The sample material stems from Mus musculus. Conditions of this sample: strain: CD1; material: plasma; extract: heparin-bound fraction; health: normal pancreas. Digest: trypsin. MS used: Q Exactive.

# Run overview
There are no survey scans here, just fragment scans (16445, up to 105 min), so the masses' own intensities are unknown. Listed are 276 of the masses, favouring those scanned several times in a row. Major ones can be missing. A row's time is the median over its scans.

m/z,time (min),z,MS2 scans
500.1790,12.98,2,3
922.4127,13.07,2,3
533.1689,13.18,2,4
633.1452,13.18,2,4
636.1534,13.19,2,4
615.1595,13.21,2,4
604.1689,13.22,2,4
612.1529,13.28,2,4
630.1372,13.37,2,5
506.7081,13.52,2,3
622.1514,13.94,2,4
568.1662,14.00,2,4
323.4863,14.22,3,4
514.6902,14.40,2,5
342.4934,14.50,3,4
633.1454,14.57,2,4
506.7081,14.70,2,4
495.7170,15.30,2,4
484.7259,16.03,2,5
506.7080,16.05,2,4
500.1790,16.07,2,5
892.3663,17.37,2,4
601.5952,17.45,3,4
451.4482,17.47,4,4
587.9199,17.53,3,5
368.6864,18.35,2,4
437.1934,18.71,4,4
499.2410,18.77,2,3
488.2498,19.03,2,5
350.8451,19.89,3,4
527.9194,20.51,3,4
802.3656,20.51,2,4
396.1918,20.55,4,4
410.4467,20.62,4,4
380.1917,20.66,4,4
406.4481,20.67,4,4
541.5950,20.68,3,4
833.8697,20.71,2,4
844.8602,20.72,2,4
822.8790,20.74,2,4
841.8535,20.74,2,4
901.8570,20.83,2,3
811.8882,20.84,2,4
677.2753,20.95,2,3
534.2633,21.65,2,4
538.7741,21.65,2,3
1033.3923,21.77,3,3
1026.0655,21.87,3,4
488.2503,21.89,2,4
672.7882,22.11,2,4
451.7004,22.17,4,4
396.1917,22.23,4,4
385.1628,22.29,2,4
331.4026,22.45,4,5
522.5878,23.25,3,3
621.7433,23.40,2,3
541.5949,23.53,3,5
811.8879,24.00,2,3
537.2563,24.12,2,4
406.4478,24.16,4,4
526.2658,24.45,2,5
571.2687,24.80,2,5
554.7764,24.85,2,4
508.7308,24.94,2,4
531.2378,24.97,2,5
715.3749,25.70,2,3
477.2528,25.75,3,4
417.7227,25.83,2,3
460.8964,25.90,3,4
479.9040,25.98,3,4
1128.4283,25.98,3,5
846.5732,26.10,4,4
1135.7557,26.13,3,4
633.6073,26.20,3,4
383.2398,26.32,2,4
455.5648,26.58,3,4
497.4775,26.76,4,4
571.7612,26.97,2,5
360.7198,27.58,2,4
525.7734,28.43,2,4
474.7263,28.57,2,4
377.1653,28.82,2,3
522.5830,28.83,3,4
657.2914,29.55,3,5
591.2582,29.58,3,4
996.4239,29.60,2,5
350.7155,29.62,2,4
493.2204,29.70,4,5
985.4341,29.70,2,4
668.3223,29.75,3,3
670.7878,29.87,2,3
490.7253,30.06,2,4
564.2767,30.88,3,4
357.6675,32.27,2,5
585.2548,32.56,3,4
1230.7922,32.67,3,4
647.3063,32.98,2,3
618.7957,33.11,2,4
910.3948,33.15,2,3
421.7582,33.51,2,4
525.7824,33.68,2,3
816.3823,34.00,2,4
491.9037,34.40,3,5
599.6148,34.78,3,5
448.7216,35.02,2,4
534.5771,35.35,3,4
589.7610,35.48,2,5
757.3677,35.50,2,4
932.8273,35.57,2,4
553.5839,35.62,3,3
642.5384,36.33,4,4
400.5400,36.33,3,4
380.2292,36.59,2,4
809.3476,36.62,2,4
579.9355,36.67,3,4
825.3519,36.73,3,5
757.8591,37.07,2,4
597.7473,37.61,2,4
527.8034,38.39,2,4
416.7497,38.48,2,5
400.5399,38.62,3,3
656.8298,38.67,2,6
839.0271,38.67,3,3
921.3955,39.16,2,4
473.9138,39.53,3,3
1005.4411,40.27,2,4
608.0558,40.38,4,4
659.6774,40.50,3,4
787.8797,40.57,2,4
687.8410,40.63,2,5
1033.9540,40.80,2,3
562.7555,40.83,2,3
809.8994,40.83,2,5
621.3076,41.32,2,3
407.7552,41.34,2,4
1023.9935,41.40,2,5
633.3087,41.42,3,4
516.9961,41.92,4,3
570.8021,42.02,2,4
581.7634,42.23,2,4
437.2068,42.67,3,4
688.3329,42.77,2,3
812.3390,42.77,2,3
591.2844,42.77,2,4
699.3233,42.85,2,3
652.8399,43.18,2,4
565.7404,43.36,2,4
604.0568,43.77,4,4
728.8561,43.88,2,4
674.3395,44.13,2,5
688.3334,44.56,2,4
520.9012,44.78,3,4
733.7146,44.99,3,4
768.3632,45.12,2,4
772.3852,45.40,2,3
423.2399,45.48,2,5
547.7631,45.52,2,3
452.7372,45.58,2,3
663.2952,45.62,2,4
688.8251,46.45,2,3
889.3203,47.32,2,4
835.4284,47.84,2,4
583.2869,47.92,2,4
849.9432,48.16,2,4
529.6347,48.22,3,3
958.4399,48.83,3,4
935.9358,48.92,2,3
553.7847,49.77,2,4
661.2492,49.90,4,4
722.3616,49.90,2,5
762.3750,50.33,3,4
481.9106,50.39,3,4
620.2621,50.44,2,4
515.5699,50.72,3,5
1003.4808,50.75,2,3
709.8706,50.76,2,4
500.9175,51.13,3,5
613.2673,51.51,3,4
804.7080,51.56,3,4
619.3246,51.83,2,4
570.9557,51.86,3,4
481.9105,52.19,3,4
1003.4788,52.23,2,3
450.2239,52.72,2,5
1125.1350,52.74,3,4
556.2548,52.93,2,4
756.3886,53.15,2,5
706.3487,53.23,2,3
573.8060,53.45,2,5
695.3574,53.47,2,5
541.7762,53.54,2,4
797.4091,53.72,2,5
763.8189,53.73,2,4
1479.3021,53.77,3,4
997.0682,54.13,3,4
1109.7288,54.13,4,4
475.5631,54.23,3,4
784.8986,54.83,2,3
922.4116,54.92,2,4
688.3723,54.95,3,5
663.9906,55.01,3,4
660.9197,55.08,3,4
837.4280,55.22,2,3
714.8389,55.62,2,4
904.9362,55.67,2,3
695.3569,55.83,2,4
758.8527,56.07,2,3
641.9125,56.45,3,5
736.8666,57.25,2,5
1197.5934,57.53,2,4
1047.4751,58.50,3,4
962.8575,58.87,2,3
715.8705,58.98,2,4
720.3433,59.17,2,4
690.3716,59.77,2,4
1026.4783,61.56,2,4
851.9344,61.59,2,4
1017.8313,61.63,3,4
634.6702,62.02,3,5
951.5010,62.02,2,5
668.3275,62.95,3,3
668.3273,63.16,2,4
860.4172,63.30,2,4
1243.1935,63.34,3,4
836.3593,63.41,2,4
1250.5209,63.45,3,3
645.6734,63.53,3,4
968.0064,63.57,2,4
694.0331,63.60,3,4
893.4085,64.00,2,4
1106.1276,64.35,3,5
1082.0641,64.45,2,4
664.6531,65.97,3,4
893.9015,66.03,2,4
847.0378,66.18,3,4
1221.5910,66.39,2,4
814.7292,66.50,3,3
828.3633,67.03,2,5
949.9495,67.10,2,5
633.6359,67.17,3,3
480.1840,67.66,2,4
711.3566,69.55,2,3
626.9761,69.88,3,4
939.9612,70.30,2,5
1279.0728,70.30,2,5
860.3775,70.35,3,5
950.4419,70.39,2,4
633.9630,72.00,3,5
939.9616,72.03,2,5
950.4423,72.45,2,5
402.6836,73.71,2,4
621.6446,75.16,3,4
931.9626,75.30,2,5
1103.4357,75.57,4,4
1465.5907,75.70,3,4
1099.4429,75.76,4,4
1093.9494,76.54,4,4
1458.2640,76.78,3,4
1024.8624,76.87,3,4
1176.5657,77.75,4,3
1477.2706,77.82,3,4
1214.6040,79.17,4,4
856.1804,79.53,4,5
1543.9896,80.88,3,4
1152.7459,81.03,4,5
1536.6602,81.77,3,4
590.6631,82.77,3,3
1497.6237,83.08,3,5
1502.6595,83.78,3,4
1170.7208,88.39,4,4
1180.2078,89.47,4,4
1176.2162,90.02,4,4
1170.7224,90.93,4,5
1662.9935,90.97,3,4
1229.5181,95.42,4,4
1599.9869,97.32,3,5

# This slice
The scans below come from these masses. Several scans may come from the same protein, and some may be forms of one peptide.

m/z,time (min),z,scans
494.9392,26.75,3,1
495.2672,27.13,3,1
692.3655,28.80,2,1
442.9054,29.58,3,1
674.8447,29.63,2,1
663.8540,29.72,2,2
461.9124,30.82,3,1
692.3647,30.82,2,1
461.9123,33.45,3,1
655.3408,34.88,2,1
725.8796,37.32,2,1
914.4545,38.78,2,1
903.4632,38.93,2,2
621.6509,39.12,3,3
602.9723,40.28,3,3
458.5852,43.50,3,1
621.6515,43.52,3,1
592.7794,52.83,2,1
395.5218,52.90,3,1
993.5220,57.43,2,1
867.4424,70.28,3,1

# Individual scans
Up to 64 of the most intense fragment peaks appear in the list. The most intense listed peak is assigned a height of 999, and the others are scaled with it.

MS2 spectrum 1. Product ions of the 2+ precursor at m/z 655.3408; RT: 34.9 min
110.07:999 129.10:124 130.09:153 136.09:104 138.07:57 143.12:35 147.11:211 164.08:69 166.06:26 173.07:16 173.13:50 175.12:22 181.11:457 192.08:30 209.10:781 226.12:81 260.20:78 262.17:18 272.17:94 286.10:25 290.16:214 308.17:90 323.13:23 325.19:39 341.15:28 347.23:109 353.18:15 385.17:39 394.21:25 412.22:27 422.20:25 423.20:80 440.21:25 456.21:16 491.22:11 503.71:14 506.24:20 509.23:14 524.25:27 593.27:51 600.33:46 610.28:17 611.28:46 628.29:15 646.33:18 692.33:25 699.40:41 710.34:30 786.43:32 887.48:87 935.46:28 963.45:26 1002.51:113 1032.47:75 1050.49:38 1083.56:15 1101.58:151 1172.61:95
Ranking:
#1 HAVDTSVN(-nh3)GVSIK	medium
Peak annotations:
| m/z | ion |
|---|---|
| 110.07 | imm(H) |
| 129.10 | y1-H2O |
| 130.09 | y1-NH3 |
| 147.11 | y1 |
| 181.11 | a2 |
| 209.10 | b2 |
| 260.20 | y2 |
| 290.16 | b3-H2O |
| 308.17 | b3 |
| 341.15 | int(SVN(-nh3)G) |
| 347.23 | y3 |
| 353.18 | int(VN(-nh3)GV) |
| 385.17 | int(TSVN(-nh3)) |
| 423.20 | b4 |
| 506.24 | b5-H2O |
| 524.25 | b5 |
| 593.27 | b6-H2O |
| 600.33 | y6 |
| 611.28 | b6 |
| 646.33 | p-H2O 2+ |
| 692.33 | b7-H2O |
| 699.40 | y7 |
| 710.34 | b7 |
| 786.43 | y8 |
| 887.48 | y9 |
| 935.46 | a10 |
| 963.45 | b10 |
| 1002.51 | y10 |
| 1032.47 | b11-H2O |
| 1050.49 | b11 |
| 1083.56 | y11-H2O |
| 1101.58 | y11 |
| 1172.61 | y12 |

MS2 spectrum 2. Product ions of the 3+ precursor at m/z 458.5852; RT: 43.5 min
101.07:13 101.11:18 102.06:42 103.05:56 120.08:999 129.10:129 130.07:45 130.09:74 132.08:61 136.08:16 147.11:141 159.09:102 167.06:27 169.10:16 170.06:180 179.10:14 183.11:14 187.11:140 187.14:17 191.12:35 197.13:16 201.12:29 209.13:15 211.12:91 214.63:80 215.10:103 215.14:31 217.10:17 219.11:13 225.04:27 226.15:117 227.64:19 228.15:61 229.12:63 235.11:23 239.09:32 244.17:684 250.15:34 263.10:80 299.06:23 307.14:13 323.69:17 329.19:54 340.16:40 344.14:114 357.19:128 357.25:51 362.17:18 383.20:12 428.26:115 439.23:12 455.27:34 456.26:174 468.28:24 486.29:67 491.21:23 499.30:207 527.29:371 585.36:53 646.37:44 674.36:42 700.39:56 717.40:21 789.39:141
Ranking:
#1 AREVAFDVEIPK	high
Peak annotations:
| m/z | ion |
|---|---|
| 101.11 | imm(K) |
| 102.06 | imm(E) |
| 120.08 | imm(F) |
| 129.10 | y1-H2O |
| 130.09 | y1-NH3 |
| 147.11 | y1 |
| 179.10 | b3 2+ |
| 187.11 | int(DV-CO) |
| 191.12 | int(AF-CO) |
| 201.12 | int(EV-CO) |
| 211.12 | b2-NH3 |
| 215.10 | int(DV) |
| 219.11 | int(AF) |
| 226.15 | y2-H2O |
| 228.15 | b2 |
| 229.12 | int(EV) |
| 235.11 | int(FD-CO) |
| 244.17 | y2 |
| 263.10 | int(FD) |
| 329.19 | a3 |
| 340.16 | b3-NH3 |
| 344.14 | int(DVE) |
| 357.19 | b3 |
| 357.25 | y3 |
| 362.17 | int(FDV) |
| 428.26 | a4 |
| 439.23 | b4-NH3 |
| 456.26 | b4 |
| 468.28 | y4-H2O |
| 486.29 | y4 |
| 491.21 | int(FDVE) |
| 499.30 | a5 |
| 527.29 | b5 |
| 585.36 | y5 |
| 646.37 | a6 |
| 674.36 | b6 |
| 700.39 | y6 |
| 789.39 | b7 |

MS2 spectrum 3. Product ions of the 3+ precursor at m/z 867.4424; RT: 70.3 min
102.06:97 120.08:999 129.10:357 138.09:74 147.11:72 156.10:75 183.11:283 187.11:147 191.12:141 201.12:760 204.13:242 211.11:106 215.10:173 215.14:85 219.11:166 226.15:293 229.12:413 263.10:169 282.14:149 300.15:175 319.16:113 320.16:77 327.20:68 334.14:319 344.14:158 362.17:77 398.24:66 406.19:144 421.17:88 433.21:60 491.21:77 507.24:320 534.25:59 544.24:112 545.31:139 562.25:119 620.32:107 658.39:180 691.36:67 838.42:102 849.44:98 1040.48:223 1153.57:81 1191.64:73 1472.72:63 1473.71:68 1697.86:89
Ranking:
#1 EVAFDVEIPKTAFISDFAITSDGK	high
Peak annotations:
| m/z | ion |
|---|---|
| 102.06 | a1 |
| 120.08 | imm(F) |
| 129.10 | y1-H2O |
| 147.11 | y1 |
| 187.11 | y2-NH3 |
| 191.12 | int(AF-CO) |
| 201.12 | a2 |
| 204.13 | y2 |
| 211.11 | b2-H2O |
| 215.10 | int(DV) |
| 215.14 | int(IT) |
| 219.11 | int(AF) |
| 226.15 | int(PK) |
| 229.12 | b2 |
| 263.10 | int(FD) |
| 282.14 | b3-H2O |
| 300.15 | b3 |
| 319.16 | y3 |
| 320.16 | int(TAF) |
| 327.20 | int(PKT) |
| 334.14 | int(AFD) |
| 344.14 | int(DVE) |
| 362.17 | int(FDV) |
| 398.24 | int(PKTA) |
| 406.19 | y4 |
| 421.17 | int(SDFA) |
| 433.21 | int(VAFD) |
| 491.21 | int(FDVE) |
| 507.24 | y5 |
| 534.25 | a5 |
| 544.24 | b5-H2O |
| 545.31 | int(PKTAF) |
| 562.25 | b5 |
| 620.32 | y6 |
| 658.39 | int(PKTAFI) |
| 691.36 | y7 |
| 838.42 | y8 |
| 849.44 | y16 2+ |
| 1040.48 | y10 |
| 1153.57 | y11 |
| 1472.72 | y14 |
| 1473.71 | y14 iso1 |
| 1697.86 | y16 |

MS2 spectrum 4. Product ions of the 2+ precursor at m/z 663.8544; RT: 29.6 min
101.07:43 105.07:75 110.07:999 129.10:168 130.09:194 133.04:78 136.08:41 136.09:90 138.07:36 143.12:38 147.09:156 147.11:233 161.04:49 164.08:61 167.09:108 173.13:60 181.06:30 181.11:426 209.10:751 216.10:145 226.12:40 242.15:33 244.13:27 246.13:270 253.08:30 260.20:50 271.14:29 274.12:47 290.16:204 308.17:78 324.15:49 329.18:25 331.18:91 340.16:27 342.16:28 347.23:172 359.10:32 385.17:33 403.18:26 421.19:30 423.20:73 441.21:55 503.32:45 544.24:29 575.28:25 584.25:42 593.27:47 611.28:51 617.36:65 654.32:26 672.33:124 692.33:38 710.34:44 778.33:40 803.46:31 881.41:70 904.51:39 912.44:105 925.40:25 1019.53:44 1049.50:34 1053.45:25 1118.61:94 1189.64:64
Ranking:
#1 HAVDTSVNGVSIK	high
Peak annotations:
| m/z | ion |
|---|---|
| 110.07 | imm(H) |
| 129.10 | y1-H2O |
| 130.09 | y1-NH3 |
| 147.11 | y1 |
| 181.11 | a2 |
| 209.10 | b2 |
| 226.12 | int(GVS-H2O) |
| 244.13 | int(GVS) |
| 260.20 | y2 |
| 271.14 | int(VNG) |
| 290.16 | b3-H2O |
| 308.17 | b3 |
| 347.23 | y3 |
| 403.18 | int(VDTS) |
| 423.20 | b4 |
| 441.21 | b9 2+ |
| 503.32 | y5 |
| 593.27 | b6-H2O |
| 611.28 | b6 |
| 617.36 | y6 |
| 692.33 | b7-H2O |
| 710.34 | b7 |
| 803.46 | y8 |
| 881.41 | b9 |
| 904.51 | y9 |
| 1019.53 | y10 |
| 1049.50 | b11-H2O |
| 1118.61 | y11 |
| 1189.64 | y12 |

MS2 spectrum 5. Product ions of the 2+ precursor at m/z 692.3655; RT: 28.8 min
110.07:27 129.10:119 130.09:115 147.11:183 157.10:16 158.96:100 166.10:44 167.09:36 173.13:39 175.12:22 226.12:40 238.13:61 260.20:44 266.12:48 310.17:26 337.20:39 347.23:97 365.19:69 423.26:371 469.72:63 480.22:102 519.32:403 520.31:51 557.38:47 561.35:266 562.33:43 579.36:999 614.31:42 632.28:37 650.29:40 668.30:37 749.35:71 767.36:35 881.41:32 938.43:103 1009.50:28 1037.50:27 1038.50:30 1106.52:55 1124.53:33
Ranking:
#1 (cam)-HAVDTSVNGVSIK	very low
#2 H(cam)AVDTSVNGVSIK	very low
The doubt is over which residue is modified.
Peak annotations, taking the likeliest candidate:
| m/z | ion |
|---|---|
| 110.07 | imm(H) |
| 129.10 | y1-H2O |
| 130.09 | y1-NH3 |
| 147.11 | y1 |
| 167.09 | a1 |
| 238.13 | a2 |
| 260.20 | y2 |
| 266.12 | b2 |
| 337.20 | a3 |
| 347.23 | y3 |
| 365.19 | b3 |
| 469.72 | b9 2+ |
| 480.22 | b4 |
| 650.29 | b6-H2O |
| 668.30 | b6 |
| 749.35 | b7-H2O |
| 767.36 | b7 |
| 881.41 | b8 |
| 938.43 | b9 |
| 1037.50 | b10 |
| 1038.50 | b10 iso1 |
| 1106.52 | b11-H2O |
| 1124.53 | b11 |

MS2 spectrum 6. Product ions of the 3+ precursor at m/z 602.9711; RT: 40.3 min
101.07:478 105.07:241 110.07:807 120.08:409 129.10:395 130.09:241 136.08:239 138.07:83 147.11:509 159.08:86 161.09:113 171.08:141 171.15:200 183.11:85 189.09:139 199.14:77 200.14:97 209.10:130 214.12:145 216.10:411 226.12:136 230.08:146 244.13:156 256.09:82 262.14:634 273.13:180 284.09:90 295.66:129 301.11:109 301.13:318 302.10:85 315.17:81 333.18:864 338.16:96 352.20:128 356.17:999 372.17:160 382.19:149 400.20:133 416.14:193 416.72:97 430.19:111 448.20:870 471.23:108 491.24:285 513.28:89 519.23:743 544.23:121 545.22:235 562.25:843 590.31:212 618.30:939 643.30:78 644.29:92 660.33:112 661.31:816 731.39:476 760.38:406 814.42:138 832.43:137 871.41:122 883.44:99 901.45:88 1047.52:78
Ranking:
#1 FAHYVITSQVVNN(deam)ADK	fairly high
Peak annotations:
| m/z | ion |
|---|---|
| 101.07 | imm(Q) |
| 110.07 | imm(H) |
| 120.08 | imm(F) |
| 129.10 | y1-H2O |
| 130.09 | y1-NH3 |
| 136.08 | imm(Y) |
| 147.11 | y1 |
| 161.09 | int(TS-CO) |
| 171.08 | int(TS-H2O) |
| 171.15 | int(VV-CO) |
| 189.09 | int(TS) |
| 199.14 | int(VV) |
| 209.10 | int(AH) |
| 214.12 | int(VN) |
| 216.10 | int(SQ) |
| 230.08 | int(NN(deam)) |
| 244.13 | y2-H2O |
| 262.14 | y2 |
| 273.13 | int(HY-CO) |
| 301.11 | int(NN(deam)A) |
| 301.13 | int(HY) |
| 302.10 | int(N(deam)AD) |
| 315.17 | y3-H2O |
| 333.18 | y3 |
| 338.16 | b3-H2O |
| 356.17 | b3 |
| 372.17 | int(AHY) |
| 400.20 | int(HYV) |
| 416.14 | int(NN(deam)AD) |
| 416.72 | b7 2+ |
| 430.19 | y4-H2O |
| 448.20 | y4 |
| 471.23 | int(AHYV) |
| 491.24 | a4 |
| 513.28 | int(HYVI) |
| 519.23 | b4 |
| 544.23 | y5-H2O |
| 545.22 | y5-NH3 |
| 562.25 | y5 |
| 590.31 | a5 |
| 618.30 | b5 |
| 643.30 | y6-H2O |
| 644.29 | y6-NH3 |
| 661.31 | y6 |
| 731.39 | b6 |
| 760.38 | y7 |
| 814.42 | b7-H2O |
| 832.43 | b7 |
| 871.41 | y8-NH3 |
| 901.45 | b8-H2O |
| 1047.52 | b9 |

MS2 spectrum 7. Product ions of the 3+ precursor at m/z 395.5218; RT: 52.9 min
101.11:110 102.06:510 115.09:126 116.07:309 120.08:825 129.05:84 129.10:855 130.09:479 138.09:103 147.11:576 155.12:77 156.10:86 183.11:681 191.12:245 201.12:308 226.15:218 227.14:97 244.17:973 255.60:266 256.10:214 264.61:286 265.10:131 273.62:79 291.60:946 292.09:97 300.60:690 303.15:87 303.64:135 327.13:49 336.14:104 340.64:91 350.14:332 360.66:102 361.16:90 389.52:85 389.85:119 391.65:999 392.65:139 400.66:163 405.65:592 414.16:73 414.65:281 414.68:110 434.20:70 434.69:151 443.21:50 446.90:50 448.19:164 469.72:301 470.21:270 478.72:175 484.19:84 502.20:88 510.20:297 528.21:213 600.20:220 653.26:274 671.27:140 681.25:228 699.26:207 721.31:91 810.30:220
Compared with scan 2, this peptide measures about 189.19 Da lighter. Recurring here: scan 2's y1 and y2. Moved by the same mass: that scan's b7 to 600.20 (b5 here).
Ranking:
#1 EVAFDVEIPK with a calcium ion in place of two protons (+37.947 Da); the site is not settled	fairly high
Peak annotations:
| m/z | ion |
|---|---|
| 101.11 | imm(K) |
| 102.06 | a1 |
| 120.08 | imm(F) |
| 129.10 | y1-H2O |
| 130.09 | y1-NH3 |
| 147.11 | y1 |
| 201.12 | a2 |
| 226.15 | y2-H2O |
| 227.14 | y2-NH3 |
| 244.17 | y2 |
| 360.66 | y6-H2O 2+ |
| 361.16 | y6-NH3 2+ |
| 389.52 | p-H2O 3+ |
| 389.85 | p-H2O 3+ iso1 |
| 434.20 | y7-H2O 2+ |
| 434.69 | y7-NH3 2+ |
| 443.21 | y7 2+ |
| 469.72 | y8-H2O 2+ |
| 470.21 | y8-NH3 2+ |
| 478.72 | y8 2+ |
| 600.20 | b5 |
| 671.27 | a6 |
| 681.25 | b6-H2O |
| 699.26 | b6 |
| 721.31 | y6-NH3 |
| 810.30 | b7-H2O |

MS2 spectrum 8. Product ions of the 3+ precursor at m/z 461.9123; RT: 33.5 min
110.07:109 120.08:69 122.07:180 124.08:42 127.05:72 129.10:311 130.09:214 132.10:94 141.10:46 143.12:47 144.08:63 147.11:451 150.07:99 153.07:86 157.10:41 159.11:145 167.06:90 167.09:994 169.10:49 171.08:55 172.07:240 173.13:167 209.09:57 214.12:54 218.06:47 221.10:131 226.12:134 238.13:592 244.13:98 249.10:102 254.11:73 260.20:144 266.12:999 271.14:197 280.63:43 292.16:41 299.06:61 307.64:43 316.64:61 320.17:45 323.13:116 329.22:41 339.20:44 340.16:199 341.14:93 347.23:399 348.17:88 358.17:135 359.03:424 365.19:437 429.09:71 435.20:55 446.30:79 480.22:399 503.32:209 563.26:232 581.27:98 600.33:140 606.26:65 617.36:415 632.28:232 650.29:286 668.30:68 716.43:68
Ranking:
#1 (cam)-HAVDTSVNGVSIK	low
#2 H(cam)AVDTSVNGVSIK	very low
The doubt is over which residue is modified.
Peak annotations, taking the likeliest candidate:
| m/z | ion |
|---|---|
| 110.07 | imm(H) |
| 129.10 | y1-H2O |
| 130.09 | y1-NH3 |
| 144.08 | int(NG-CO) |
| 147.11 | y1 |
| 157.10 | int(GV) |
| 167.09 | a1 |
| 172.07 | int(NG) |
| 214.12 | int(VN) |
| 226.12 | int(GVS-H2O) |
| 238.13 | a2 |
| 244.13 | int(GVS) |
| 260.20 | y2 |
| 266.12 | b2 |
| 271.14 | int(VNG) |
| 329.22 | y3-H2O |
| 347.23 | y3 |
| 358.17 | int(SVNG) |
| 365.19 | b3 |
| 446.30 | y4 |
| 480.22 | b4 |
| 503.32 | y5 |
| 563.26 | b5-H2O |
| 581.27 | b5 |
| 600.33 | y6-NH3 |
| 617.36 | y6 |
| 650.29 | b6-H2O |
| 668.30 | b6 |
| 716.43 | y7 |

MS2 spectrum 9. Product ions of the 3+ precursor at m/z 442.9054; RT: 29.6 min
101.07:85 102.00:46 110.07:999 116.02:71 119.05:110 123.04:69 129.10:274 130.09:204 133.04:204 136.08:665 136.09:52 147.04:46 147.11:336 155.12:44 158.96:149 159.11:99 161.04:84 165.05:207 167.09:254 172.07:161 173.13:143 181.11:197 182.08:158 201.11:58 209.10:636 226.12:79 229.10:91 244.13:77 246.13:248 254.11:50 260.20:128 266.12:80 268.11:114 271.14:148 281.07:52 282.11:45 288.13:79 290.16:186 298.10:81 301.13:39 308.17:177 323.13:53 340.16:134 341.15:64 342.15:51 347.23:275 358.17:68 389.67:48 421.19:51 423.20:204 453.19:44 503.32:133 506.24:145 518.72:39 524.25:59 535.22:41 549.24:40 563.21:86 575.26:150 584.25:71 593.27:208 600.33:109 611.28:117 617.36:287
The same neutral mass as scan 4, at another charge and at about the same time. The peaks in common include scan 4's b3, b4, b6, y1, y2, y3, y5 and y6.
Ranking:
#1 HAVDTSVNGVSIK	high
Peak annotations:
| m/z | ion |
|---|---|
| 110.07 | imm(H) |
| 129.10 | y1-H2O |
| 130.09 | y1-NH3 |
| 147.11 | y1 |
| 172.07 | int(NG) |
| 181.11 | a2 |
| 209.10 | b2 |
| 226.12 | int(GVS-H2O) |
| 244.13 | int(GVS) |
| 260.20 | y2 |
| 271.14 | int(VNG) |
| 290.16 | b3-H2O |
| 308.17 | b3 |
| 347.23 | y3 |
| 358.17 | int(SVNG) |
| 423.20 | b4 |
| 503.32 | y5 |
| 506.24 | b5-H2O |
| 524.25 | b5 |
| 593.27 | b6-H2O |
| 600.33 | y6-NH3 |
| 611.28 | b6 |
| 617.36 | y6 |

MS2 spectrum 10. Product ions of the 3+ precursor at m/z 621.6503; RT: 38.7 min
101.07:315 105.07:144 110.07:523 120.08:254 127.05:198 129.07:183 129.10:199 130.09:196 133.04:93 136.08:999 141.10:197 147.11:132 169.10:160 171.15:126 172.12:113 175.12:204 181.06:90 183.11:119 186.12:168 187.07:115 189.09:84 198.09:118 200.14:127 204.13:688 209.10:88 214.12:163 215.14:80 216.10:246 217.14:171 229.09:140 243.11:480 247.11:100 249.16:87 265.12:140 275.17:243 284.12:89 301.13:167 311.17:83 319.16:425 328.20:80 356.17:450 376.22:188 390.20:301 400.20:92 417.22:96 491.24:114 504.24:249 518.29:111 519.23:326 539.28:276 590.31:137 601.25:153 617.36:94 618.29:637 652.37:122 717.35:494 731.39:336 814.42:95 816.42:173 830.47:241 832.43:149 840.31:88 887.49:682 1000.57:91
Against scan 6, the neutral mass is about 56.04 Da heavier. Recurring here: that scan's b3, b4, b6, b7 and y1. Shifted by that mass: that scan's y4 to 504.24, y6 to 717.35, y7 to 816.42.
Ranking:
#1 FAHYVITSQVVNNAD(cam)K	medium
Peak annotations:
| m/z | ion |
|---|---|
| 101.07 | imm(Q) |
| 110.07 | imm(H) |
| 120.08 | imm(F) |
| 129.10 | y1-H2O |
| 130.09 | y1-NH3 |
| 136.08 | imm(Y) |
| 147.11 | y1 |
| 186.12 | int(VN-CO) |
| 189.09 | int(TS) |
| 198.09 | int(SQ-H2O) |
| 209.10 | int(AH) |
| 214.12 | int(VN) |
| 215.14 | int(IT) |
| 216.10 | int(SQ) |
| 229.09 | int(NN) |
| 301.13 | y5-NH3 2+ |
| 319.16 | y2 |
| 356.17 | b3 |
| 390.20 | y3 |
| 400.20 | y7-NH3 2+ |
| 491.24 | a4 |
| 504.24 | y4 |
| 519.23 | b4 |
| 601.25 | y5-NH3 |
| 717.35 | y6 |
| 731.39 | b6 |
| 814.42 | b7-H2O |
| 816.42 | y7 |
| 832.43 | b7 |

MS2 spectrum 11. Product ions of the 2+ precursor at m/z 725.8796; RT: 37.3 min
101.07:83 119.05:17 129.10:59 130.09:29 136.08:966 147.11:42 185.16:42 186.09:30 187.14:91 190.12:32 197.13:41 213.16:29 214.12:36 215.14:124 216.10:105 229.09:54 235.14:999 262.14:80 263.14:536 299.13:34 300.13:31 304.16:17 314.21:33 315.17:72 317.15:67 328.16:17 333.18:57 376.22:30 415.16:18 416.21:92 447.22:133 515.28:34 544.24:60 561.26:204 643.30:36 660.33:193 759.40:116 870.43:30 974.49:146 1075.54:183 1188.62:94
Relative to scan 6, this peptide measures about 356.15 Da lighter. Recurring here: that scan's y1, y2 and y3.
Ranking:
#1 YVITSQVVNNADK	high
Peak annotations:
| m/z | ion |
|---|---|
| 101.07 | imm(Q) |
| 129.10 | y1-H2O |
| 130.09 | y1-NH3 |
| 136.08 | imm(Y) |
| 147.11 | y1 |
| 185.16 | int(VI-CO) |
| 186.09 | int(NA) |
| 187.14 | int(IT-CO) |
| 197.13 | int(IT-H2O) |
| 213.16 | int(VI) |
| 214.12 | int(VN) |
| 215.14 | int(IT) |
| 216.10 | int(SQ) |
| 229.09 | int(NN) |
| 235.14 | a2 |
| 262.14 | y2 |
| 263.14 | b2 |
| 299.13 | int(TSQ-H2O) |
| 300.13 | int(NNA) |
| 314.21 | int(VIT) |
| 315.17 | y3-H2O |
| 317.15 | int(TSQ) |
| 328.16 | int(VNN) |
| 333.18 | y3 |
| 376.22 | b3 |
| 415.16 | int(NNAD) |
| 416.21 | int(TSQV) |
| 447.22 | y4 |
| 544.24 | y5-NH3 |
| 561.26 | y5 |
| 643.30 | y6-NH3 |
| 660.33 | y6 |
| 759.40 | y7 |
| 870.43 | y8-NH3 |
| 974.49 | y9 |
| 1075.54 | y10 |
| 1188.62 | y11 |

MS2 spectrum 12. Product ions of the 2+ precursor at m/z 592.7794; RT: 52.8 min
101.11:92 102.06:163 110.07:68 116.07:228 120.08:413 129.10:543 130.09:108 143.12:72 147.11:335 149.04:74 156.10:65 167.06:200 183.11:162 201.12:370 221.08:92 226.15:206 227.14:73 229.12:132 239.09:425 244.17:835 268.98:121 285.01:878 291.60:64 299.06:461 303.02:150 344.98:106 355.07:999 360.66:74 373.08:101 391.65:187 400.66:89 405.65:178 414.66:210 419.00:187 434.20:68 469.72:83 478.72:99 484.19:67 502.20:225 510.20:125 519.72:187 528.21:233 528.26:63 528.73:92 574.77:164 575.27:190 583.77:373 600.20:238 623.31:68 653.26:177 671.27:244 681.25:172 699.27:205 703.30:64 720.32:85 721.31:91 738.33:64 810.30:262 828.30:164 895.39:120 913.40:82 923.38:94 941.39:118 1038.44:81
Same neutral mass as scan 7, in a different charge state and at about the same time. Shared peaks include scan 7's b5, b6, y1, y2 and y8 2+.
Ranking:
#1 EVAFDVEIPK with a calcium ion in place of two protons (+37.947 Da); the site is not settled	fairly high
Peak annotations:
| m/z | ion |
|---|---|
| 101.11 | imm(K) |
| 102.06 | a1 |
| 120.08 | imm(F) |
| 129.10 | y1-H2O |
| 130.09 | y1-NH3 |
| 147.11 | y1 |
| 201.12 | a2 |
| 226.15 | y2-H2O |
| 227.14 | y2-NH3 |
| 229.12 | b2 |
| 244.17 | y2 |
| 360.66 | y6-H2O 2+ |
| 434.20 | y7-H2O 2+ |
| 469.72 | y8-H2O 2+ |
| 478.72 | y8 2+ |
| 528.26 | y9 2+ |
| 583.77 | p-H2O 2+ |
| 600.20 | b5 |
| 671.27 | a6 |
| 681.25 | b6-H2O |
| 699.27 | b6 |
| 720.32 | y6-H2O |
| 721.31 | y6-NH3 |
| 738.33 | y6 |
| 810.30 | b7-H2O |
| 828.30 | b7 |
| 913.40 | a8 |
| 923.38 | b8-H2O |
| 941.39 | b8 |
| 1038.44 | b9 |

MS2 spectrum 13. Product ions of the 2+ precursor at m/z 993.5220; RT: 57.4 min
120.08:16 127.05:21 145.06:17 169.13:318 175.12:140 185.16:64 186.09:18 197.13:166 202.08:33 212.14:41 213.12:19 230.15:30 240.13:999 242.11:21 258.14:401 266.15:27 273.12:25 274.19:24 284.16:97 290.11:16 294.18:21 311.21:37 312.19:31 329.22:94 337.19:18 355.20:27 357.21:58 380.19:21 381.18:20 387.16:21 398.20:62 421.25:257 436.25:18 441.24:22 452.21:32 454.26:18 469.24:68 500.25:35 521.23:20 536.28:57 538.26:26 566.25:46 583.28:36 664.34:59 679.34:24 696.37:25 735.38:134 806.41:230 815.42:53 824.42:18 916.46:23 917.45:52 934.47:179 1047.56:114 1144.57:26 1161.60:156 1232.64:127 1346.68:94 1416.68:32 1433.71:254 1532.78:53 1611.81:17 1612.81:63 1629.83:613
Ranking:
#1 GSLVPVSNANLQAAQDFVR	high
Peak annotations:
| m/z | ion |
|---|---|
| 120.08 | imm(F) |
| 127.05 | b2-H2O |
| 145.06 | b2 |
| 169.13 | int(VP-CO) |
| 175.12 | y1 |
| 186.09 | int(NA) |
| 197.13 | int(VP) |
| 202.08 | int(SN) |
| 230.15 | a3 |
| 240.13 | b3-H2O |
| 258.14 | b3 |
| 266.15 | int(PVS-H2O) |
| 273.12 | int(SNA) |
| 274.19 | y2 |
| 284.16 | int(PVS) |
| 329.22 | a4 |
| 357.21 | b4 |
| 387.16 | int(SNAN) |
| 398.20 | int(PVSN) |
| 421.25 | y3 |
| 436.25 | b5-H2O |
| 454.26 | b5 |
| 469.24 | int(PVSNA) |
| 536.28 | y4 |
| 583.28 | int(PVSNAN) |
| 664.34 | y5 |
| 735.38 | y6 |
| 806.41 | y7 |
| 815.42 | y15 2+ |
| 916.46 | y8-H2O |
| 917.45 | y8-NH3 |
| 934.47 | y8 |
| 1047.56 | y9 |
| 1144.57 | y10-NH3 |
| 1161.60 | y10 |
| 1232.64 | y11 |
| 1346.68 | y12 |
| 1416.68 | y13-NH3 |
| 1433.71 | y13 |
| 1532.78 | y14 |
| 1611.81 | y15-H2O |
| 1612.81 | y15-NH3 |
| 1629.83 | y15 |

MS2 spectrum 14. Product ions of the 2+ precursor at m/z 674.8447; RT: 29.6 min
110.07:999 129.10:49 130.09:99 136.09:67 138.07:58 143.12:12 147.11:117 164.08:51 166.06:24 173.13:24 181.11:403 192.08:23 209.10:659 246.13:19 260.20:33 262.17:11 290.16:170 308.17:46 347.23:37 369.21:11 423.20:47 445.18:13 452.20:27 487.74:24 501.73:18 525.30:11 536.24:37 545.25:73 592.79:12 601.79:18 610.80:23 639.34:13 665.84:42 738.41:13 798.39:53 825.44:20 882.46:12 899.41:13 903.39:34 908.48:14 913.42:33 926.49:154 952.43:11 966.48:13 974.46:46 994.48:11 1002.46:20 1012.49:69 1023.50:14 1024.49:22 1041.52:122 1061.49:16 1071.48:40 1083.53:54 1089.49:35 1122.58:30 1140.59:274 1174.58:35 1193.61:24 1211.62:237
Ranking: no peptide assigned

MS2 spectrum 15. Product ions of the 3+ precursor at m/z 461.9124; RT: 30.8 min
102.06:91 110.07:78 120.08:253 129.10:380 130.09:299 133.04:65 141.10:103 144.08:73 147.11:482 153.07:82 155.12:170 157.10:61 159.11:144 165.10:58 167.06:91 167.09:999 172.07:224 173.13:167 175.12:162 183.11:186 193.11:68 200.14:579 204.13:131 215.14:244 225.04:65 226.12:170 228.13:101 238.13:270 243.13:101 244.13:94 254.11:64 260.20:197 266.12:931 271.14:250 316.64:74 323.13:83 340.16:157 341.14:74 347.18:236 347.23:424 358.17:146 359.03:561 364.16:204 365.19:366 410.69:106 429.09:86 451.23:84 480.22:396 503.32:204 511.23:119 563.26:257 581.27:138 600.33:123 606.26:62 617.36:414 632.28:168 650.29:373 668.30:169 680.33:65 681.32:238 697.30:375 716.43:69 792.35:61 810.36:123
Ranking:
#1 H(cam)AVDTSVNGVSIK	low
#2 (cam)-HAVDTSVNGVSIK	very low
The doubt is over which residue is modified.
Peak annotations, taking the likeliest candidate:
| m/z | ion |
|---|---|
| 110.07 | imm(H) |
| 129.10 | y1-H2O |
| 130.09 | y1-NH3 |
| 144.08 | int(NG-CO) |
| 147.11 | y1 |
| 157.10 | int(GV) |
| 167.09 | a1 |
| 172.07 | int(NG) |
| 215.14 | y4-NH3 2+ |
| 226.12 | int(GVS-H2O) |
| 238.13 | a2 |
| 244.13 | int(GVS) |
| 260.20 | y2 |
| 266.12 | b2 |
| 271.14 | int(VNG) |
| 347.18 | b3-H2O |
| 347.23 | y3 |
| 358.17 | int(SVNG) |
| 365.19 | b3 |
| 480.22 | b4 |
| 503.32 | y5 |
| 563.26 | b5-H2O |
| 581.27 | b5 |
| 600.33 | y6-NH3 |
| 617.36 | y6 |
| 650.29 | b6-H2O |
| 668.30 | b6 |
| 716.43 | y7 |

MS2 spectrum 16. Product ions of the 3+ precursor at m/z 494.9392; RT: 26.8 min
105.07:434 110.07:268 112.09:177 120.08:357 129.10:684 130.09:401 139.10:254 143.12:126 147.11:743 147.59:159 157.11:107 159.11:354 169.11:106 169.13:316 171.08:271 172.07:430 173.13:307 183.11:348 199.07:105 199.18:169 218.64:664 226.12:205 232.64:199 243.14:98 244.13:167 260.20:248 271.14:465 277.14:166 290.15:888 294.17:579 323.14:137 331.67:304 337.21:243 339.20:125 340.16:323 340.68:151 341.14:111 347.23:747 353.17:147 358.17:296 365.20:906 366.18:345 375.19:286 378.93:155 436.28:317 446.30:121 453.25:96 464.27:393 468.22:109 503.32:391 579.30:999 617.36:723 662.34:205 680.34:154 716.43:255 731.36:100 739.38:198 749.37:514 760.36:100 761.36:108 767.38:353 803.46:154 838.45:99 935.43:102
Compared with scan 9, this peptide measures about 156.10 Da heavier. The peaks in common include scan 9's y1, y2, y3, y5 and y6. Moved by the same mass: scan 9's b2 to 365.20 (b3 here), b3 to 464.27 (b4 here), b4 to 579.30 (b5 here), b5 to 680.34 (b6 here), b6 to 767.38 (b7 here).
Ranking:
#1 RHAVDTSVNGVSIK	high
Peak annotations:
| m/z | ion |
|---|---|
| 110.07 | imm(H) |
| 112.09 | imm(R-NH3) |
| 129.10 | y1-H2O |
| 130.09 | y1-NH3 |
| 147.11 | y1 |
| 147.59 | b2 2+ |
| 172.07 | int(NG) |
| 183.11 | b3 2+ |
| 226.12 | int(GVS-H2O) |
| 232.64 | b4 2+ |
| 244.13 | int(GVS) |
| 260.20 | y2 |
| 271.14 | int(VNG) |
| 277.14 | b2-NH3 |
| 290.15 | b5 2+ |
| 294.17 | b2 |
| 331.67 | b6-H2O 2+ |
| 337.21 | a3 |
| 340.68 | b6 2+ |
| 347.23 | y3 |
| 358.17 | int(SVNG) |
| 365.20 | b3 |
| 375.19 | b7-H2O 2+ |
| 436.28 | a4 |
| 446.30 | y4 |
| 464.27 | b4 |
| 503.32 | y5 |
| 579.30 | b5 |
| 617.36 | y6 |
| 662.34 | b6-H2O |
| 680.34 | b6 |
| 716.43 | y7 |
| 739.38 | a7 |
| 749.37 | b7-H2O |
| 767.38 | b7 |
| 803.46 | y8 |

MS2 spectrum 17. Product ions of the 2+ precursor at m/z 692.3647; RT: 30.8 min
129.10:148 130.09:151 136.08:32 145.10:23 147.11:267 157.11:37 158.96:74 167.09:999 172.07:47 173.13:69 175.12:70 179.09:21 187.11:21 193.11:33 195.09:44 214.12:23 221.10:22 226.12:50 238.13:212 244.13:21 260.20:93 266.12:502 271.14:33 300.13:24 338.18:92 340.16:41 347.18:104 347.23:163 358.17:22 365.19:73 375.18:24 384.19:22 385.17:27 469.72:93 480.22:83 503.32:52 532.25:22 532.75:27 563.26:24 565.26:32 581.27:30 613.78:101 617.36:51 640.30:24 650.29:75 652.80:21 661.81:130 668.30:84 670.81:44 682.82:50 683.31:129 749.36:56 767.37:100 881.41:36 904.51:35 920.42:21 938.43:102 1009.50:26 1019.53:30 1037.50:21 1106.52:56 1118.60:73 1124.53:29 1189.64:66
Relative to scan 9, the neutral mass is about 57.02 Da heavier. The peaks in common include scan 9's y1, y2, y3, y5 and y6. Shifted by that mass: that scan's b2 to 266.12, b3 to 365.19, b4 to 480.22, b5 to 581.27, b6 to 668.30.
Ranking:
#1 H(cam)AVDTSVNGVSIK	medium
#2 (cam)-HAVDTSVNGVSIK	very low
The doubt is over which residue is modified.
Peak annotations, taking the likeliest candidate:
| m/z | ion |
|---|---|
| 129.10 | y1-H2O |
| 130.09 | y1-NH3 |
| 147.11 | y1 |
| 167.09 | a1 |
| 172.07 | int(NG) |
| 187.11 | int(SV) |
| 214.12 | int(VN) |
| 226.12 | int(GVS-H2O) |
| 238.13 | a2 |
| 244.13 | int(GVS) |
| 260.20 | y2 |
| 266.12 | b2 |
| 271.14 | int(VNG) |
| 347.18 | b3-H2O |
| 347.23 | y3 |
| 358.17 | int(SVNG) |
| 365.19 | b3 |
| 375.18 | b7-H2O 2+ |
| 384.19 | b7 2+ |
| 469.72 | b9 2+ |
| 480.22 | b4 |
| 503.32 | y5 |
| 563.26 | b5-H2O |
| 581.27 | b5 |
| 617.36 | y6 |
| 640.30 | a6 |
| 650.29 | b6-H2O |
| 668.30 | b6 |
| 749.36 | b7-H2O |
| 767.37 | b7 |
| 881.41 | b8 |
| 904.51 | y9 |
| 920.42 | b9-H2O |
| 938.43 | b9 |
| 1009.50 | a10 |
| 1019.53 | y10 |
| 1037.50 | b10 |
| 1106.52 | b11-H2O |
| 1118.60 | y11 |
| 1124.53 | b11 |
| 1189.64 | y12 |

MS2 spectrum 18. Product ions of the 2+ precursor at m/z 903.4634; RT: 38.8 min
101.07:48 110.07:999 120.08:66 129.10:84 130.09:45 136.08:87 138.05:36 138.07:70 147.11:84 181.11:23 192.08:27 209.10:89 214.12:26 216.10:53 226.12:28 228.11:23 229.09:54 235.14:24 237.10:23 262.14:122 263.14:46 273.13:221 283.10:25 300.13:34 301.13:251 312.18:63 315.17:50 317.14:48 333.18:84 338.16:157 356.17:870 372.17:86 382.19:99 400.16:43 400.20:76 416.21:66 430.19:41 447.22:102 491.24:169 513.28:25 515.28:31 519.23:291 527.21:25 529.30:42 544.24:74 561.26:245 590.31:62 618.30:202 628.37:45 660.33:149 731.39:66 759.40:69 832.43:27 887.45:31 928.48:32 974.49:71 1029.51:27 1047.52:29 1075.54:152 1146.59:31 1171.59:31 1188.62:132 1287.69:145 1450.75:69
Against scan 6, this peptide measures about 0.98 Da lighter. Shared peaks include scan 6's b4, b5, b6, b7, b9, y1, y2 and y3. Moved by the same mass: scan 6's y4 to 447.22, y5 to 561.26, y6 to 660.33, y7 to 759.40.
Ranking:
#1 FAHYVITSQVVNNADK	high
Peak annotations:
| m/z | ion |
|---|---|
| 101.07 | imm(Q) |
| 110.07 | imm(H) |
| 120.08 | imm(F) |
| 129.10 | y1-H2O |
| 130.09 | y1-NH3 |
| 136.08 | imm(Y) |
| 147.11 | y1 |
| 181.11 | int(AH-CO) |
| 209.10 | int(AH) |
| 214.12 | int(VN) |
| 216.10 | int(SQ) |
| 229.09 | int(NN) |
| 235.14 | int(YV-CO) |
| 262.14 | y2 |
| 263.14 | int(YV) |
| 273.13 | int(HY-CO) |
| 300.13 | int(NNA) |
| 301.13 | int(HY) |
| 315.17 | y3-H2O |
| 317.14 | int(TSQ) |
| 333.18 | y3 |
| 338.16 | b3-H2O |
| 356.17 | b3 |
| 372.17 | int(AHY) |
| 400.20 | int(HYV) |
| 416.21 | int(TSQV) |
| 430.19 | y4-NH3 |
| 447.22 | y4 |
| 491.24 | a4 |
| 513.28 | int(HYVI) |
| 519.23 | b4 |
| 544.24 | y5-NH3 |
| 561.26 | y5 |
| 590.31 | a5 |
| 618.30 | b5 |
| 660.33 | y6 |
| 731.39 | b6 |
| 759.40 | y7 |
| 832.43 | b7 |
| 887.45 | y8 |
| 974.49 | y9 |
| 1029.51 | b9-H2O |
| 1047.52 | b9 |
| 1075.54 | y10 |
| 1146.59 | b10 |
| 1171.59 | y11-NH3 |
| 1188.62 | y11 |
| 1287.69 | y12 |
| 1450.75 | y13 |

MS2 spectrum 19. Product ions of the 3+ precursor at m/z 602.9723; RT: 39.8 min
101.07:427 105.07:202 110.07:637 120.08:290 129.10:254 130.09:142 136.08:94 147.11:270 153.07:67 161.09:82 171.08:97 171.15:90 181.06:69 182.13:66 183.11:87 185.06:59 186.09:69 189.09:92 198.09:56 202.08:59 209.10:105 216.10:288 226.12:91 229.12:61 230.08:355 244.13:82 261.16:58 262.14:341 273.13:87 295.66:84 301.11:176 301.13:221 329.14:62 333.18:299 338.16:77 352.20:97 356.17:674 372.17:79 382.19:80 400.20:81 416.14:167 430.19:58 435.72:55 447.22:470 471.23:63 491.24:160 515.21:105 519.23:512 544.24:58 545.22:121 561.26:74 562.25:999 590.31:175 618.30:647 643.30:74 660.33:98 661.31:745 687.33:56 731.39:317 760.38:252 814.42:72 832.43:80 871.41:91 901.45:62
Same precursor as scan 6 and at about the same time. A modification may sit on another residue here, which would move the fragments between the two sites. Shared peaks include scan 6's b6, b7, y1, y2, y3, y5, y6 and y7.
Ranking:
#1 FAHYVITSQVVN(deam)NADK	fairly high
Peak annotations:
| m/z | ion |
|---|---|
| 101.07 | imm(Q) |
| 110.07 | imm(H) |
| 120.08 | imm(F) |
| 129.10 | y1-H2O |
| 130.09 | y1-NH3 |
| 136.08 | imm(Y) |
| 147.11 | y1 |
| 161.09 | int(TS-CO) |
| 171.08 | int(TS-H2O) |
| 186.09 | int(NA) |
| 189.09 | int(TS) |
| 198.09 | int(SQ-H2O) |
| 202.08 | int(N(deam)N-CO) |
| 209.10 | int(AH) |
| 216.10 | int(SQ) |
| 230.08 | int(N(deam)N) |
| 244.13 | y2-H2O |
| 262.14 | y2 |
| 273.13 | int(HY-CO) |
| 301.11 | int(N(deam)NA) |
| 301.13 | int(HY) |
| 329.14 | int(VN(deam)N) |
| 333.18 | y3 |
| 338.16 | b3-H2O |
| 356.17 | b3 |
| 372.17 | int(AHY) |
| 400.20 | int(HYV) |
| 416.14 | int(N(deam)NAD) |
| 430.19 | y4-NH3 |
| 435.72 | y8-H2O 2+ |
| 447.22 | y4 |
| 471.23 | int(AHYV) |
| 491.24 | a4 |
| 519.23 | b4 |
| 544.24 | y5-H2O |
| 545.22 | y5-NH3 |
| 562.25 | y5 |
| 590.31 | a5 |
| 618.30 | b5 |
| 643.30 | y6-H2O |
| 661.31 | y6 |
| 731.39 | b6 |
| 760.38 | y7 |
| 814.42 | b7-H2O |
| 832.43 | b7 |
| 871.41 | y8-NH3 |
| 901.45 | b8-H2O |

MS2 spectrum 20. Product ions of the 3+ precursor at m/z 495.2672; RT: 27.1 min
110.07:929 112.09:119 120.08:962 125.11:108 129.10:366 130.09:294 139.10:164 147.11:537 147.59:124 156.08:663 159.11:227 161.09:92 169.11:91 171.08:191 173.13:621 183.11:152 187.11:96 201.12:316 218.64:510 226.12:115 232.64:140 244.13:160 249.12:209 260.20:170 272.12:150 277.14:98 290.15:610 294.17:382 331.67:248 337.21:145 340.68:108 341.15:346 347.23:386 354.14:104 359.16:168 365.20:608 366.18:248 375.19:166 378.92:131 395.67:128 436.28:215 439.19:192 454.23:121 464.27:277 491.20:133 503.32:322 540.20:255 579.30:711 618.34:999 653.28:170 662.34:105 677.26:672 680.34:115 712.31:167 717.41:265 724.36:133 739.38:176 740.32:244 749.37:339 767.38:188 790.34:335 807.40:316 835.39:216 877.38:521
Compared with scan 16, the neutral mass is about 0.98 Da heavier. The peaks in common include scan 16's b5 2+, b6, b6 2+, b7, y1, y2, y3 and y5. Moved by the same mass: that scan's y6 to 618.34, y7 to 717.41.
Ranking:
#1 RHAVDTSVN(deam)GVSIK	high
Peak annotations:
| m/z | ion |
|---|---|
| 110.07 | imm(H) |
| 112.09 | imm(R-NH3) |
| 129.10 | y1-H2O |
| 130.09 | y1-NH3 |
| 147.11 | y1 |
| 147.59 | b2 2+ |
| 159.11 | int(SV-CO) |
| 173.13 | int(SI-CO) |
| 183.11 | b3 2+ |
| 187.11 | int(SV) |
| 201.12 | int(SI) |
| 226.12 | int(GVS-H2O) |
| 232.64 | b4 2+ |
| 244.13 | int(GVS) |
| 260.20 | y2 |
| 272.12 | int(VN(deam)G) |
| 277.14 | b2-NH3 |
| 290.15 | b5 2+ |
| 294.17 | b2 |
| 331.67 | b6-H2O 2+ |
| 337.21 | a3 |
| 340.68 | b6 2+ |
| 347.23 | y3 |
| 359.16 | int(SVN(deam)G) |
| 365.20 | b3 |
| 375.19 | b7-H2O 2+ |
| 436.28 | a4 |
| 464.27 | b4 |
| 503.32 | y5 |
| 579.30 | b5 |
| 618.34 | y6 |
| 662.34 | b6-H2O |
| 680.34 | b6 |
| 717.41 | y7 |
| 739.38 | a7 |
| 749.37 | b7-H2O |
| 767.38 | b7 |

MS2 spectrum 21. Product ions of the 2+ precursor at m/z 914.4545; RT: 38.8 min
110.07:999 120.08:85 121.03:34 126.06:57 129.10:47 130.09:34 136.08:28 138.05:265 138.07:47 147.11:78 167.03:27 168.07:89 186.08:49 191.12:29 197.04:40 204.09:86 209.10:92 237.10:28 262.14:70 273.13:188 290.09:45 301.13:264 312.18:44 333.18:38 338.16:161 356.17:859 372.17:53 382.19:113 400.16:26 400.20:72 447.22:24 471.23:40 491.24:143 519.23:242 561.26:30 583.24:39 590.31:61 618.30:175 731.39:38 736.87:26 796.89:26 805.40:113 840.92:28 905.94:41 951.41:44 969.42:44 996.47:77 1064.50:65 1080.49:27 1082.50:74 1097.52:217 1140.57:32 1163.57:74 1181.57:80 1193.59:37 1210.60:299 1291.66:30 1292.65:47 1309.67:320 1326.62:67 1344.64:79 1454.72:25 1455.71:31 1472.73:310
Ranking: unassigned

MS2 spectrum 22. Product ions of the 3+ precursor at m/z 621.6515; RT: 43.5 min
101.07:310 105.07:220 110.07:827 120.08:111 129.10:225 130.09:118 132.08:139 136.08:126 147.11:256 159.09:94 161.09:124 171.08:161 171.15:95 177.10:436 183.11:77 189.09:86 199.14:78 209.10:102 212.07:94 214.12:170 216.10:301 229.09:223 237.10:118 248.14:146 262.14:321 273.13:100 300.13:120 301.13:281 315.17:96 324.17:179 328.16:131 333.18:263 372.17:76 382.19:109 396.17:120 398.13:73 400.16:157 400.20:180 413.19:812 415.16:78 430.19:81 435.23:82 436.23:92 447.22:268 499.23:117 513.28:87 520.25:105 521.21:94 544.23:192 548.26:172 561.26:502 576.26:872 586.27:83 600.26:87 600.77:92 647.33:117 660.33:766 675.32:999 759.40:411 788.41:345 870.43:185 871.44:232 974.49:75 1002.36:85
Relative to scan 18, this peptide measures about 57.02 Da heavier. Recurring here: that scan's y1, y2, y3, y4, y5, y6, y7 and y9. Moved by the same mass: scan 18's b3 to 413.19, b4 to 576.26, b5 to 675.32, b6 to 788.41.
Ranking:
#1 (cam)-FAHYVITSQVVNNADK	low
#2 FAH(cam)YVITSQVVNNADK	very low
The doubt is over which residue is modified.
Peak annotations, taking the likeliest candidate:
| m/z | ion |
|---|---|
| 101.07 | imm(Q) |
| 110.07 | imm(H) |
| 120.08 | imm(F) |
| 129.10 | y1-H2O |
| 130.09 | y1-NH3 |
| 136.08 | imm(Y) |
| 147.11 | y1 |
| 161.09 | int(TS-CO) |
| 171.08 | int(TS-H2O) |
| 171.15 | int(VV-CO) |
| 177.10 | a1 |
| 189.09 | int(TS) |
| 199.14 | int(VV) |
| 209.10 | int(AH) |
| 214.12 | int(VN) |
| 216.10 | int(SQ) |
| 229.09 | int(NN) |
| 248.14 | a2 |
| 262.14 | y2 |
| 273.13 | int(HY-CO) |
| 300.13 | int(NNA) |
| 301.13 | int(HY) |
| 315.17 | y3-H2O |
| 328.16 | int(VNN) |
| 333.18 | y3 |
| 372.17 | int(AHY) |
| 400.20 | int(HYV) |
| 413.19 | b3 |
| 415.16 | int(NNAD) |
| 430.19 | y4-NH3 |
| 435.23 | y8-H2O 2+ |
| 436.23 | b7-H2O 2+ |
| 447.22 | y4 |
| 513.28 | int(HYVI) |
| 544.23 | y5-NH3 |
| 548.26 | a4 |
| 561.26 | y5 |
| 576.26 | b4 |
| 647.33 | a5 |
| 660.33 | y6 |
| 675.32 | b5 |
| 759.40 | y7 |
| 788.41 | b6 |
| 870.43 | y8-NH3 |
| 871.44 | b7-H2O |
| 974.49 | y9 |

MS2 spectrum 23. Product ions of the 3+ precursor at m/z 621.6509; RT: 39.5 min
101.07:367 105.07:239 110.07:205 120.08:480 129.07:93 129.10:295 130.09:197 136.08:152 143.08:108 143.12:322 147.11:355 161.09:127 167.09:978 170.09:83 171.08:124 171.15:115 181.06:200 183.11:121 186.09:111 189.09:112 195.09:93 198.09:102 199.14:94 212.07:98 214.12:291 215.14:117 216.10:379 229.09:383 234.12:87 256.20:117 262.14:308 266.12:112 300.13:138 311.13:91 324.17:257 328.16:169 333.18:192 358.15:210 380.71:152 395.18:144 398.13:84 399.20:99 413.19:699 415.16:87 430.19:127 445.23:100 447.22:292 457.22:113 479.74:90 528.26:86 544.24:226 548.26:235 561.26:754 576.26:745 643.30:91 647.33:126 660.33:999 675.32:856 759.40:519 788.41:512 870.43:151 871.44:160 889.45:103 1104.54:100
Ranking:
#1 FAH(cam)YVITSQVVNNADK	low
#2 (cam)-FAHYVITSQVVNNADK	very low
The doubt is over which residue is modified.
Peak annotations, taking the likeliest candidate:
| m/z | ion |
|---|---|
| 101.07 | imm(Q) |
| 110.07 | imm(H) |
| 120.08 | imm(F) |
| 129.10 | y1-H2O |
| 130.09 | y1-NH3 |
| 136.08 | imm(Y) |
| 147.11 | y1 |
| 161.09 | int(TS-CO) |
| 167.09 | y3 2+ |
| 171.08 | int(TS-H2O) |
| 171.15 | int(VV-CO) |
| 186.09 | int(NA) |
| 189.09 | int(TS) |
| 198.09 | int(SQ-H2O) |
| 199.14 | int(VV) |
| 214.12 | int(VN) |
| 215.14 | int(IT) |
| 216.10 | int(SQ) |
| 229.09 | int(NN) |
| 262.14 | y2 |
| 266.12 | int(AH(cam)) |
| 300.13 | int(NNA) |
| 328.16 | int(VNN) |
| 333.18 | y3 |
| 358.15 | int(H(cam)Y) |
| 395.18 | b3-H2O |
| 399.20 | int(VNNA) |
| 413.19 | b3 |
| 415.16 | int(NNAD) |
| 430.19 | y4-NH3 |
| 445.23 | b7 2+ |
| 447.22 | y4 |
| 457.22 | int(H(cam)YV) |
| 479.74 | b8-H2O 2+ |
| 528.26 | int(AH(cam)YV) |
| 544.24 | y5-NH3 |
| 548.26 | a4 |
| 561.26 | y5 |
| 576.26 | b4 |
| 643.30 | y6-NH3 |
| 647.33 | a5 |
| 660.33 | y6 |
| 675.32 | b5 |
| 759.40 | y7 |
| 788.41 | b6 |
| 870.43 | y8-NH3 |
| 871.44 | b7-H2O |
| 889.45 | b7 |
| 1104.54 | b9 |

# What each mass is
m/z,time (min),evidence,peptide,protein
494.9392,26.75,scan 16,RHAVDTSVNGVSIK,Itih1
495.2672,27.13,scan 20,RHAVDTSVN(deam)GVSIK,Itih1
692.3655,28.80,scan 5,(cam)-HAVDTSVNGVSIK (only a guess),"Itih1, if the peptide is right"
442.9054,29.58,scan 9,HAVDTSVNGVSIK,Itih1
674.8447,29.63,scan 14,unknown,-
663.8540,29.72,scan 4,HAVDTSVNGVSIK,Itih1
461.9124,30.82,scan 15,H(cam)AVDTSVNGVSIK (only a guess),"Itih1, if the peptide is right"
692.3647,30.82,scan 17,H(cam)AVDTSVNGVSIK (site uncertain),Itih1
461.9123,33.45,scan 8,(cam)-HAVDTSVNGVSIK (only a guess),"Itih1, if the peptide is right"
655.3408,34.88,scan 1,HAVDTSVN(-nh3)GVSIK (uncertain),"Itih1, if the peptide is right"
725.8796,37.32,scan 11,YVITSQVVNNADK,Itih1
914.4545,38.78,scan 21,unknown,-
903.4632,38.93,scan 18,FAHYVITSQVVNNADK,Itih1
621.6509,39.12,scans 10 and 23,FAHYVITSQVVNNAD(cam)K (uncertain),"Itih1, if the peptide is right"
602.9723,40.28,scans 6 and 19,FAHYVITSQVVN(deam)NADK,Itih1
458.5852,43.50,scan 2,AREVAFDVEIPK,Itih1
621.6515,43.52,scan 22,(cam)-FAHYVITSQVVNNADK (uncertain),"Itih1, if the peptide is right"
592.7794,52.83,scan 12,EVAFDVEIPK + a calcium ion in place of two protons (+37.947 Da) (site open),Itih1
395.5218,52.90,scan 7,"EVAFDVEIPK plus a calcium ion in place of two protons (+37.947 Da), site not determined",Itih1
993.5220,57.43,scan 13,GSLVPVSNANLQAAQDFVR,a variant or close relative of Itih1
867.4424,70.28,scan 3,EVAFDVEIPKTAFISDFAITSDGK,Itih1

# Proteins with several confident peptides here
- Scans 2, 3, 4, 6, 7, 9, 11, 12, 13, 16, 17, 18, 19 and 20: 8 peptides of Inter-alpha-trypsin inhibitor heavy chain H1 (Itih1, Q61702) or of its close relatives. Scans 1, 5, 8, 10, 15, 22 and 23 may belong here too.